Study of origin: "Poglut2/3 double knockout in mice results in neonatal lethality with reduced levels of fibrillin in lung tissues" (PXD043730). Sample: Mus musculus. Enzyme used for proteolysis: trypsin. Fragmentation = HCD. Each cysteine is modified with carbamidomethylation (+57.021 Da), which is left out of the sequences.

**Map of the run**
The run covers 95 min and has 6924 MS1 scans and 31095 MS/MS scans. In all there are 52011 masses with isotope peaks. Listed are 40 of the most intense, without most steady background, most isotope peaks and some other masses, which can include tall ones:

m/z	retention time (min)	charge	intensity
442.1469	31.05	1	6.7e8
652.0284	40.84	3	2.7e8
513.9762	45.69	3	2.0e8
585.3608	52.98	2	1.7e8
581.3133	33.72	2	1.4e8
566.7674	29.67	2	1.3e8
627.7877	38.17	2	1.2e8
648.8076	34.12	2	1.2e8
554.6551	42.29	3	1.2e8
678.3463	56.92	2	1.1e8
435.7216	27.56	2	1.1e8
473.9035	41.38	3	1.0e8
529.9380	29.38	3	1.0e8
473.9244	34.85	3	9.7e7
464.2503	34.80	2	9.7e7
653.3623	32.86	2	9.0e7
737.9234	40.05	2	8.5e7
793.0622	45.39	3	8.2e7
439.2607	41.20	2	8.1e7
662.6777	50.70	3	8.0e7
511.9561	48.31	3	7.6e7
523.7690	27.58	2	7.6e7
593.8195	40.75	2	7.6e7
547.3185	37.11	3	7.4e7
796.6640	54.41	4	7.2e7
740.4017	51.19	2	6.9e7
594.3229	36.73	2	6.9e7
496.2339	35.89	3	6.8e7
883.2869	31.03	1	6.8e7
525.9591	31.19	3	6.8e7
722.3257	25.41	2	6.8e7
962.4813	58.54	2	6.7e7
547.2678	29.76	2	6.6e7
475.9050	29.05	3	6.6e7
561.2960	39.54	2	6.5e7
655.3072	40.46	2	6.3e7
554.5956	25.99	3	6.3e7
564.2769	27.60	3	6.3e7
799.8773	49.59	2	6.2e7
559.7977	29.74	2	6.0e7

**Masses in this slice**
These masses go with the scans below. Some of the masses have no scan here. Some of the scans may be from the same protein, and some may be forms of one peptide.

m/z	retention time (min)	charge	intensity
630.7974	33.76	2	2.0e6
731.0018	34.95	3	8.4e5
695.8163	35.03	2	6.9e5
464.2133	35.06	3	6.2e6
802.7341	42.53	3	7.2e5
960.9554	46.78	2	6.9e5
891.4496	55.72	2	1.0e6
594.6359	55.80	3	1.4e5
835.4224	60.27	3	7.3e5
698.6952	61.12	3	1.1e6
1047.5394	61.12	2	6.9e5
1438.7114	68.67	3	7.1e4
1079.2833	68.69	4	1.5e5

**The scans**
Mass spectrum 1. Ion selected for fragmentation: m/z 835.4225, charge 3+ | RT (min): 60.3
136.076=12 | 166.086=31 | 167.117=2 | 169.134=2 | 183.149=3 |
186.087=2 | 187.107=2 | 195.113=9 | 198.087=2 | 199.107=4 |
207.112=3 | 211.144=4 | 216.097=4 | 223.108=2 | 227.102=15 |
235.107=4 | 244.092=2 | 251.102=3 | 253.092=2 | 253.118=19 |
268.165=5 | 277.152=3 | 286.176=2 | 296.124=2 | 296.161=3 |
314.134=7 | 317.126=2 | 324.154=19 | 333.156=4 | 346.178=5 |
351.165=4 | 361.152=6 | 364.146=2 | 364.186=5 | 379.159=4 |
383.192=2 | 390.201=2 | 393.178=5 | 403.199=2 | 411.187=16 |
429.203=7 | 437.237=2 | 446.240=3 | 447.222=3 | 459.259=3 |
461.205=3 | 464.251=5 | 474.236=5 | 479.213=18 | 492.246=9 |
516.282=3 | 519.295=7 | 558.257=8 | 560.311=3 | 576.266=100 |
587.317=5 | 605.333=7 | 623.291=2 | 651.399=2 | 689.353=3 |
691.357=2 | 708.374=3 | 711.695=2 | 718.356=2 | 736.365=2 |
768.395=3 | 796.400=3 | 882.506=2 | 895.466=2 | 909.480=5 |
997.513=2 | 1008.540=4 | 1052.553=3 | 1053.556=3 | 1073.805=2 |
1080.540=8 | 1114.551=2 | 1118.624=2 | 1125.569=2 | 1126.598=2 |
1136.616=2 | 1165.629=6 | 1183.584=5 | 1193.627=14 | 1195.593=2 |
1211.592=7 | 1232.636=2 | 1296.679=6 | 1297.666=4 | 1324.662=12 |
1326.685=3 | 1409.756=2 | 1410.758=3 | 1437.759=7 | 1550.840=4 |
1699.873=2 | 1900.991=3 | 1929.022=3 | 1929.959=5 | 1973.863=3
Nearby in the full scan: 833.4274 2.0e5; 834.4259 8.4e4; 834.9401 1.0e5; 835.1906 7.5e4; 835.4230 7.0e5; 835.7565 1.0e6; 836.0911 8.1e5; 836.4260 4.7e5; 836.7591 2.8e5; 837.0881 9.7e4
Assigned peaks: {"y1": 166.086, "y2": 253.118, "y4": 479.213, "y5": 576.266, "y6": 689.353, "b3": 216.097, "b4": 379.159, "b5": 492.246, "b6": 605.333, "b7": 736.365, "b18": 1929.022, "y2-H2O": 235.107, "y3-H2O": 364.146, "y4-H2O": 461.205, "y5-H2O": 558.257, "b3-H2O": 198.087, "b4-H2O": 361.152, "b5-H2O": 474.236, "b6-H2O": 587.317, "b7-H2O": 718.356, "b20-NH3++": 1053.556, "a4": 351.165, "a5": 464.251, "a7": 708.374, "a18": 1900.991, "int(PP-CO)": 167.117, "int(PI-CO)": 183.149, "int(GQ)": 186.087, "int(PP)": 195.113, "int(PE-CO)": 199.107, "int(PI)": 211.144, "int(SY-CO)": 223.108, "int(PE)": 227.102, "int(EN)": 244.092, "int(SY)": 251.102, "int(GPI)": 268.165, "int(PES-H2O)": 296.124, "int(PES)": 314.134, "int(MGQ)": 317.126, "int(PPE)": 324.154, "int(SYL-H2O)": 346.178, "int(SYL)": 364.186, "int(PPES)": 411.187, "int(LPPE)": 437.237, "Imm-Y": 136.076}
Hits:
1) GASYLLMGQVEENRGPILPPESF | 90%
Protein: Procollagen C-endopeptidase enhancer 1 (Pcolce, Q61398)

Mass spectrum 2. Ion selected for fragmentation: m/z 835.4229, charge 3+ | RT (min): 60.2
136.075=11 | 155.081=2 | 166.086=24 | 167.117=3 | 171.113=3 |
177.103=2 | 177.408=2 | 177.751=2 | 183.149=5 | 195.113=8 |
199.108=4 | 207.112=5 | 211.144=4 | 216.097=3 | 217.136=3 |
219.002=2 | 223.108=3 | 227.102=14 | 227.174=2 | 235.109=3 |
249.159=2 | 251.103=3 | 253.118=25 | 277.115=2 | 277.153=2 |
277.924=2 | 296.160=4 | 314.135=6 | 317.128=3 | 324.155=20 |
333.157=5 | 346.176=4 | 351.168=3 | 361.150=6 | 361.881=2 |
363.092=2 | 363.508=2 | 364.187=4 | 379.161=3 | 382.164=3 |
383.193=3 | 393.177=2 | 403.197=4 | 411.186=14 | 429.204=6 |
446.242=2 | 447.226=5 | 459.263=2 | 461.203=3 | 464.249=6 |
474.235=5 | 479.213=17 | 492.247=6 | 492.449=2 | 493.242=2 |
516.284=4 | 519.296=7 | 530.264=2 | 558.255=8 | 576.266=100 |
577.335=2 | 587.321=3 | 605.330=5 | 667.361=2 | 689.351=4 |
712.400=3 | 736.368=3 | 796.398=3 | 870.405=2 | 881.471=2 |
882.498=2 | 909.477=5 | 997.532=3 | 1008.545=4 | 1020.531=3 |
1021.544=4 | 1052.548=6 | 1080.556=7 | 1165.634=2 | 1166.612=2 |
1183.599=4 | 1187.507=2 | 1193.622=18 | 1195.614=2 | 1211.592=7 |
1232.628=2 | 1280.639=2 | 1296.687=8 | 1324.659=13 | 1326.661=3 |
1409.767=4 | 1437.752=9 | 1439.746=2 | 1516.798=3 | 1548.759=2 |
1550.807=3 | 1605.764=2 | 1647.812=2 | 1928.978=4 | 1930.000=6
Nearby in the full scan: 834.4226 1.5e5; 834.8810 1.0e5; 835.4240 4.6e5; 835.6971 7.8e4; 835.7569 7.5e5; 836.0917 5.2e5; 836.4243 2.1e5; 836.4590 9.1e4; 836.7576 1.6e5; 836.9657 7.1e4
Same precursor as scan 1 and at about the same time. Recurring here: that scan's b5, b6, b7, y1, y2, y4, y5 and y6.
Assigned peaks: {"y1": 166.086, "y2": 253.118, "y3": 382.164, "y4": 479.213, "y5": 576.266, "y6": 689.351, "b3": 216.097, "b4": 379.161, "b5": 492.247, "b6": 605.330, "b7": 736.368, "b10": 1020.531, "b14": 1548.759, "b15": 1605.764, "b18": 1928.978, "y2-H2O": 235.109, "y4-H2O": 461.203, "y5-H2O": 558.255, "y8-H2O": 881.471, "b4-H2O": 361.150, "b5-H2O": 474.235, "b6-H2O": 587.321, "a4": 351.168, "a5": 464.249, "a6": 577.335, "int(GP)": 155.081, "int(PP-CO)": 167.117, "int(PI-CO)": 183.149, "int(PP)": 195.113, "int(PE-CO)": 199.108, "int(PI)": 211.144, "int(SY-CO)": 223.108, "int(PE)": 227.102, "int(LL)": 227.174, "int(YL-CO)": 249.159, "int(SY)": 251.103, "int(YL)": 277.153, "int(PES)": 314.135, "int(MGQ)": 317.128, "int(PPE)": 324.155, "int(SYL-H2O)": 346.176, "int(SYL)": 364.187, "int(PPES)": 411.186, "Imm-Y": 136.075}
Hits:
1) GASYLLMGQVEENRGPILPPESF | 99%
Protein: Procollagen C-endopeptidase enhancer 1 (Pcolce, Q61398)

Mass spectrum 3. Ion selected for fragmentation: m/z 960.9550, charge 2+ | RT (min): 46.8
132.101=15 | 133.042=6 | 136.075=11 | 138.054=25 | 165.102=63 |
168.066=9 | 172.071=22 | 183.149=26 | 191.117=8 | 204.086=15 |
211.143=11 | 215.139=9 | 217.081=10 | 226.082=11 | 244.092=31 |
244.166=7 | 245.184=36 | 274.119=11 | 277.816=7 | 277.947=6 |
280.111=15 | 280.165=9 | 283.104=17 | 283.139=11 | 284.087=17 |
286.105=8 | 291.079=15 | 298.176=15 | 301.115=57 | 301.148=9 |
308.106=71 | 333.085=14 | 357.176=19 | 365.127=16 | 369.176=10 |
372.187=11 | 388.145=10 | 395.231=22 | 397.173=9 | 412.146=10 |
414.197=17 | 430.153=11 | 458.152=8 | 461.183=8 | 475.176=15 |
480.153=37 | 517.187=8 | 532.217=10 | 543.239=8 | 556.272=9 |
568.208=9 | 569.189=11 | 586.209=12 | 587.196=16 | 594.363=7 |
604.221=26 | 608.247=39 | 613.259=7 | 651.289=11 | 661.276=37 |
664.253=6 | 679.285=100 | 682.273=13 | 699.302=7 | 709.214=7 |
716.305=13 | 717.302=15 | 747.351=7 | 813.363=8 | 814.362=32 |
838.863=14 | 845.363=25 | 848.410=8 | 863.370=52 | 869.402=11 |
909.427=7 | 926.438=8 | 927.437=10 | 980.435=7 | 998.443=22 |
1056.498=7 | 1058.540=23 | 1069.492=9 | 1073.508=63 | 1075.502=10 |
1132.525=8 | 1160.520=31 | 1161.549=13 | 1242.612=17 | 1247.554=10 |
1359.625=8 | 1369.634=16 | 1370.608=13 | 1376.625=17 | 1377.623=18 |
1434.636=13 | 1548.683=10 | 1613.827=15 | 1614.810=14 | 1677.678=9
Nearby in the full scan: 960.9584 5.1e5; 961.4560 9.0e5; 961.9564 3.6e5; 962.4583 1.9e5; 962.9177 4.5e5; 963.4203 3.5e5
Assigned peaks: {"y1": 132.101, "y2": 245.184, "y8": 848.410, "y10": 1058.540, "y12": 1242.612, "b2": 308.106, "b3": 365.127, "b4": 480.153, "b5": 608.247, "b6": 679.285, "b8": 863.370, "b10": 1073.508, "b11": 1160.520, "b12": 1247.554, "b13": 1376.625, "b16++": 838.863, "b6-H2O": 661.276, "b8-H2O": 845.363, "a2": 280.111, "a6": 651.289, "int(SPI-H2O)": 280.165, "int(EGN-H2O)": 283.104, "int(SPI)": 298.176, "int(EGN)": 301.115, "int(GDK)": 301.148, "int(CGD)": 333.085, "int(NEL)": 357.176, "int(GDKA)": 372.187, "int(SEGN)": 388.145, "int(PSPI)": 395.231, "int(GNEL)": 414.197, "int(EGNE)": 430.153, "int(CGDK)": 461.183, "Imm-C(cam)": 133.042, "b13 iso1": 1377.623}
Hits:
1) FCGDKAPSPISSEGNELL | 99%
Protein: Procollagen C-endopeptidase enhancer 1 (Pcolce, Q61398)

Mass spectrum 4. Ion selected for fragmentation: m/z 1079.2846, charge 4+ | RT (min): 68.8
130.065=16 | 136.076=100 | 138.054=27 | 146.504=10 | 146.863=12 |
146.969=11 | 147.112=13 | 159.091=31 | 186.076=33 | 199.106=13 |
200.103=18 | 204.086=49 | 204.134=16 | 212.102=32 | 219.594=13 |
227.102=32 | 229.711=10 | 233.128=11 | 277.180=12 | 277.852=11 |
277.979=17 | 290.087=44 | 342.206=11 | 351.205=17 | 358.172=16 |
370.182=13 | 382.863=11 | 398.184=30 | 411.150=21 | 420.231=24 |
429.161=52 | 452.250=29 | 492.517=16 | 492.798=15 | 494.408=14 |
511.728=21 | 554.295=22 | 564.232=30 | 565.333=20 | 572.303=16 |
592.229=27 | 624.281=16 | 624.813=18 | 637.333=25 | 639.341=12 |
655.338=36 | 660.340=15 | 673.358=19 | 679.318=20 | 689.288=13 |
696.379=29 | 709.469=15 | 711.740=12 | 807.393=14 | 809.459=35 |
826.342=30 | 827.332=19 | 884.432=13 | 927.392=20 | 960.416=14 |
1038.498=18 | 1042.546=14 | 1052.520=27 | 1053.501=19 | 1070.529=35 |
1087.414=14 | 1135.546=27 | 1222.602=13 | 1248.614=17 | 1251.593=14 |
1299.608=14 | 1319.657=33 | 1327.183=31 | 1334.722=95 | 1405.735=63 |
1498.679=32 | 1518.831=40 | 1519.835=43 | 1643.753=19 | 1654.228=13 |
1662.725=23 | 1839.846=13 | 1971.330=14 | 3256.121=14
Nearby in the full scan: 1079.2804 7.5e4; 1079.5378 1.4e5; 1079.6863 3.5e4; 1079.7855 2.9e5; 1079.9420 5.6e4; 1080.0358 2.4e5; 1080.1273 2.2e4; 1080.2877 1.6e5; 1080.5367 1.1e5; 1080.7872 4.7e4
Assigned peaks: {"y1": 147.112, "y2": 204.134, "y3": 351.205, "y4": 452.250, "y5": 565.333, "y6": 696.379, "y7": 809.459, "y12": 1334.722, "y13": 1405.735, "y14": 1518.831, "y24++": 1327.183, "y35+++": 1319.657, "b2": 200.103, "b4": 358.172, "b6": 572.303, "b7": 673.358, "b10": 1070.529, "b14": 1498.679, "b6-H2O": 554.295, "b7-H2O": 655.338, "b10-H2O": 1052.520, "b10-NH3": 1053.501, "b15-H2O": 1643.753, "int(TP)": 199.106, "int(PN)": 212.102, "int(PE)": 227.102, "int(PNW)": 398.184, "int(PESD)": 429.161, "int(PESDY)": 592.229, "int(PNWPE)": 624.281, "int(PSNQVI)": 639.341, "Imm-Y": 136.076, "Imm-W": 159.091, "y14 iso1": 1519.835}
Hits:
1) AQGTLTTPNWPESDYPPGISCSWHIIAPSNQVIMLTFGK | 90%
Protein: Procollagen C-endopeptidase enhancer 1 (Pcolce, Q61398)

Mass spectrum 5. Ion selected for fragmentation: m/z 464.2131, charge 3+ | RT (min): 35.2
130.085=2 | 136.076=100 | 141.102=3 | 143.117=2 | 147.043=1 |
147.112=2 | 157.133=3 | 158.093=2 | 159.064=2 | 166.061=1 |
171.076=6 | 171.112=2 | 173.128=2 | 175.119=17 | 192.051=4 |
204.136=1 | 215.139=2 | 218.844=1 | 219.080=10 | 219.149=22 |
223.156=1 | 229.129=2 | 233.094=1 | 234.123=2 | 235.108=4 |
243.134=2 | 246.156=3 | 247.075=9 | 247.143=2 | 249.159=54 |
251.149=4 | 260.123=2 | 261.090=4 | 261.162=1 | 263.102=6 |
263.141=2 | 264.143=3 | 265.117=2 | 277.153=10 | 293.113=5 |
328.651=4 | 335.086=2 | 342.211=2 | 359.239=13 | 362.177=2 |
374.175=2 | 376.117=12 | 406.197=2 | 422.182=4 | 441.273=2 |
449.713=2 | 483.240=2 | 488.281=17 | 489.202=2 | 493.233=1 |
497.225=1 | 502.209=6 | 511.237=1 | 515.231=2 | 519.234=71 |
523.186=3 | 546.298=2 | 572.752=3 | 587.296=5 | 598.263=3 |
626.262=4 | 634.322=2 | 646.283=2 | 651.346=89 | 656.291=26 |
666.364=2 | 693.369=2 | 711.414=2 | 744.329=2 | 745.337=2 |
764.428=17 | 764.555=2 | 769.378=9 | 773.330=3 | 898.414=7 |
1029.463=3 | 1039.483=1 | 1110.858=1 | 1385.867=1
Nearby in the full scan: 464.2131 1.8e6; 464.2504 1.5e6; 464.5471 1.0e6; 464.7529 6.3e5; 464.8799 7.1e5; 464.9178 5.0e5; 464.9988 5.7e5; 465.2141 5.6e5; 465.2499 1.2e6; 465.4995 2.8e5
Assigned peaks: {"y1": 175.119, "y3": 422.182, "y4": 519.234, "y4++": 260.123, "y5": 656.291, "y5++": 328.651, "y6": 769.378, "y7": 898.414, "y7++": 449.713, "y8": 1029.463, "y8++": 515.231, "y9++": 572.752, "y10++": 646.283, "b2": 247.143, "b3": 362.177, "y1-NH3": 158.093, "y4-NH3": 502.209, "b2-H2O": 229.129, "a2": 219.149, "int(MEL)": 374.175, "int(DME)": 376.117, "int(DMEL)": 489.202, "int(MELH)": 511.237, "int(FDME)": 523.186}
Hits:
1) VFDMELHPSCR | 99%
Protein: Procollagen C-endopeptidase enhancer 1 (Pcolce, Q61398)
Looks chimeric with: YLYEIAR [z=2] - y2 246.156, b2 277.153, y3 359.239, y4 488.281, y5 651.346, y6 764.428

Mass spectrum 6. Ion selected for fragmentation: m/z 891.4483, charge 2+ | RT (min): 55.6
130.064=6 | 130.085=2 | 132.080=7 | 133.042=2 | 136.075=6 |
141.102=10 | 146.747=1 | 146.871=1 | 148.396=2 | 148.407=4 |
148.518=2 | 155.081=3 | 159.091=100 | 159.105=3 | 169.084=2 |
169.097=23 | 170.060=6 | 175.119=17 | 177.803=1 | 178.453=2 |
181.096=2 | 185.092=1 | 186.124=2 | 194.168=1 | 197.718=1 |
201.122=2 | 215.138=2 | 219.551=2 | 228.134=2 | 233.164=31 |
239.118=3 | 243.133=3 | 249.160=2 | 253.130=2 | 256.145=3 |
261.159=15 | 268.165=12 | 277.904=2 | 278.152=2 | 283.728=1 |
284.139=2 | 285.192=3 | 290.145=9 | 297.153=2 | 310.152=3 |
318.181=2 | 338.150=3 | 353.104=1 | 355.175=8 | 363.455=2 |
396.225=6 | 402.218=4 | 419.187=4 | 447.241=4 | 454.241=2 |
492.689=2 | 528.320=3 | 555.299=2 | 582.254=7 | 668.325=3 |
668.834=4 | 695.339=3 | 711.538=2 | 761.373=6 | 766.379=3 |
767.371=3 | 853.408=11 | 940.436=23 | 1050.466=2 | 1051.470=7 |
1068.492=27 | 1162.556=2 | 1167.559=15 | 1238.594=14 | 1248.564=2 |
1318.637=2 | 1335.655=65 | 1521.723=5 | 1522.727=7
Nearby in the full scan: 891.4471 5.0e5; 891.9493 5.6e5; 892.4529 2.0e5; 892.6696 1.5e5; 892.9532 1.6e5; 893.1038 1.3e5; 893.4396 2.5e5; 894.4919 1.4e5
Assigned peaks: {"y1": 175.119, "y2": 290.145, "y3": 419.187, "y4": 582.254, "y5": 695.339, "y6": 766.379, "y7": 853.408, "y8": 940.436, "y9": 1068.492, "y10": 1167.559, "y11": 1238.594, "y12": 1335.655, "y12++": 668.325, "y13": 1521.723, "y13++": 761.373, "b2": 261.159, "b3": 447.241, "y9-H2O": 1050.466, "y9-NH3": 1051.470, "y12-NH3": 1318.637, "a2": 233.164, "int(PA-CO)": 141.102, "int(PA)": 169.097, "int(VQ)": 228.134, "int(WP-CO)": 256.145, "int(PAV)": 268.165, "int(WP)": 284.139, "int(WPA)": 355.175, "int(PAVQ)": 396.225, "Imm-Y": 136.075, "Imm-W": 159.091, "y13 iso1": 1522.727}
Hits:
1) FIWPAVQSSALYEDR | 99%
Protein: Argininosuccinate synthase (Ass1, P16460)

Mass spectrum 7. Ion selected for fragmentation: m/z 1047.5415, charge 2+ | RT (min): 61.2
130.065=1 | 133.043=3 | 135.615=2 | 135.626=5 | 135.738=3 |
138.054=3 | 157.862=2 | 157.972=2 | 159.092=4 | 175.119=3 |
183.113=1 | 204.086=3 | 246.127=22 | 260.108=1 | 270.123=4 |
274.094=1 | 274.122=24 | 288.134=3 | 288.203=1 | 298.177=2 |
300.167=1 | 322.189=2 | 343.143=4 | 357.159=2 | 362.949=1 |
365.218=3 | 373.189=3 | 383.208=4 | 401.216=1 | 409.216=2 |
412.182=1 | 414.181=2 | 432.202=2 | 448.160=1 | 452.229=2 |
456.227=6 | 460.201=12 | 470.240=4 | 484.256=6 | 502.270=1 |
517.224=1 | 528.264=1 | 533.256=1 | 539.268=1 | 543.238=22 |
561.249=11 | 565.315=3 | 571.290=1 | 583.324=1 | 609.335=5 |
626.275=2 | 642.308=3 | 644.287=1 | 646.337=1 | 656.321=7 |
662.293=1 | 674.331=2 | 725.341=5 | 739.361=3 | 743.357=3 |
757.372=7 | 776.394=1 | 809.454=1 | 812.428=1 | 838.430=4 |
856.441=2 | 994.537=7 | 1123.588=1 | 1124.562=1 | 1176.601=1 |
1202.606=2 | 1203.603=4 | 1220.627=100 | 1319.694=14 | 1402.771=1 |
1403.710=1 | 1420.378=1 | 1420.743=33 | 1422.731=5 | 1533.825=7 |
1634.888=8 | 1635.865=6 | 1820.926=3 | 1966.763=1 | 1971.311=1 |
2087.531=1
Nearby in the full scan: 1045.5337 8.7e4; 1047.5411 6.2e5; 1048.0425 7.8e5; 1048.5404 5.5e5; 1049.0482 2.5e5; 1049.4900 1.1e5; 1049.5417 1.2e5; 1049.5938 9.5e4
Assigned peaks: {"y1": 175.119, "y2": 322.189, "y3": 409.216, "y5": 609.335, "y7": 809.454, "y9": 994.537, "y11": 1220.627, "y12": 1319.694, "y13": 1420.743, "y14": 1533.825, "y15": 1634.888, "b2": 274.122, "b3": 460.201, "b4": 561.249, "b5": 674.331, "y11-H2O": 1202.606, "y11-NH3": 1203.603, "y13-NH3": 1403.710, "b4-H2O": 543.238, "b5-H2O": 656.321, "b6-H2O": 757.372, "b7-H2O": 856.441, "a1": 133.043, "a2": 246.127, "a3": 432.202, "a4": 533.256, "a5": 646.337, "int(WT-H2O)": 270.123, "int(WT)": 288.134, "int(TVP)": 298.177, "int(IWT-H2O)": 383.208, "int(IWT)": 401.216, "int(PEGQ)": 412.182, "Imm-W": 159.092}
Hits:
1) CIWTITVPEGQTVSLSFR | 99%
Protein: Procollagen C-endopeptidase enhancer 1 (Pcolce, Q61398)

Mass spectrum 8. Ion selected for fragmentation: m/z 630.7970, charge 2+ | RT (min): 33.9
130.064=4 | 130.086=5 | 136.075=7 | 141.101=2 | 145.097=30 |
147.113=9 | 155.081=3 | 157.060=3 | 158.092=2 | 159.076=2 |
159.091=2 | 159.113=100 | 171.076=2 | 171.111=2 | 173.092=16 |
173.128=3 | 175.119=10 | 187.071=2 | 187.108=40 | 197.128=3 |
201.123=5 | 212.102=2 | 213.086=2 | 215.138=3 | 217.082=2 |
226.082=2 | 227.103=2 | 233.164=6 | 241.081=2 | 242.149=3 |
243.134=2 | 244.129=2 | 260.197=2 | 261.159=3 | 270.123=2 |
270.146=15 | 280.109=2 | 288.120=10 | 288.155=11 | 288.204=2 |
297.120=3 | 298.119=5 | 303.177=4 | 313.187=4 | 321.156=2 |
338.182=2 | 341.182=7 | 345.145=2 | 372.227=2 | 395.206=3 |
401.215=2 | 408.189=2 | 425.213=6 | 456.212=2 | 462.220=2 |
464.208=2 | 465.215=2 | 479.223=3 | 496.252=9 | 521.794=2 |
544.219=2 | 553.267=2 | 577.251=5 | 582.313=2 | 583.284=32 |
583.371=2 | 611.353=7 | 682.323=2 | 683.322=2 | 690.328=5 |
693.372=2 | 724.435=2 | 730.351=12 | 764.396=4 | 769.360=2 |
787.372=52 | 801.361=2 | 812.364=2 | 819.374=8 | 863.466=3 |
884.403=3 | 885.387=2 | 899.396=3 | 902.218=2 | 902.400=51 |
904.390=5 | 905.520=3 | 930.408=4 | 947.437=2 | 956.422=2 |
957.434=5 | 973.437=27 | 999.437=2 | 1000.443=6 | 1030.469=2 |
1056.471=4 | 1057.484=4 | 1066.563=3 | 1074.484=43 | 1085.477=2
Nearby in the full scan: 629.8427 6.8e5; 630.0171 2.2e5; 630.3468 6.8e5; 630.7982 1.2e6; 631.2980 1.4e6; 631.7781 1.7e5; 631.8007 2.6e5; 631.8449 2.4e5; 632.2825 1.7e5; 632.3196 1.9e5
Assigned peaks: {"y1": 175.119, "y2": 338.182, "y3": 425.213, "y4": 496.252, "y5": 583.284, "y6": 730.351, "y7": 787.372, "y8": 902.400, "y9": 973.437, "y10": 1074.484, "b2": 187.108, "b3": 288.155, "y1-NH3": 158.092, "y2-NH3": 321.156, "y3-NH3": 408.189, "y4-NH3": 479.223, "y7-H2O": 769.360, "y10-H2O": 1056.471, "b3-H2O": 270.146, "b4-H2O": 341.182, "b5-H2O": 456.212, "a2": 159.113, "int(TA-CO)": 145.097, "int(TA-H2O)": 155.081, "int(SA)": 159.076, "int(TA)": 173.092, "int(VT-CO)": 173.128, "int(AD)": 187.071, "int(VT)": 201.123, "int(TAD)": 288.120, "Imm-Y": 136.075}
Hits:
1) SVTADGFSASYR | 99%
Protein: Procollagen C-endopeptidase enhancer 1 (Pcolce, Q61398)

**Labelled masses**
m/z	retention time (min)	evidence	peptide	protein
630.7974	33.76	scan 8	SVTADGFSASYR	Pcolce
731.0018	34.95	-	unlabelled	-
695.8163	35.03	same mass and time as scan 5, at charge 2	VFDMELHPSCR	Pcolce
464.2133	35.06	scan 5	VFDMELHPSCR	Pcolce
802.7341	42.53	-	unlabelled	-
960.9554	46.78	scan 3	FCGDKAPSPISSEGNELL	Pcolce
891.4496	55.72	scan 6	FIWPAVQSSALYEDR	Ass1
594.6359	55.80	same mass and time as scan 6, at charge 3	FIWPAVQSSALYEDR	Ass1
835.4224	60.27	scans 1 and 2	GASYLLMGQVEENRGPILPPESF	Pcolce
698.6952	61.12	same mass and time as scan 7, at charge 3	CIWTITVPEGQTVSLSFR	Pcolce
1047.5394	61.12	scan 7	CIWTITVPEGQTVSLSFR	Pcolce
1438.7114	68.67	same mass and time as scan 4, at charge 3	AQGTLTTPNWPESDYPPGISCSWHIIAPSNQVIMLTFGK	Pcolce
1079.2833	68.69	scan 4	AQGTLTTPNWPESDYPPGISCSWHIIAPSNQVIMLTFGK	Pcolce

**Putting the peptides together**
- Scans 1, 2, 3, 4, 5, 7 and 8: 6 peptides of Procollagen C-endopeptidase enhancer 1 (Pcolce, Q61398). These scans cover residues 62-90, 165-203, 234-251, 259-270 and 418-440 of its 468 residues.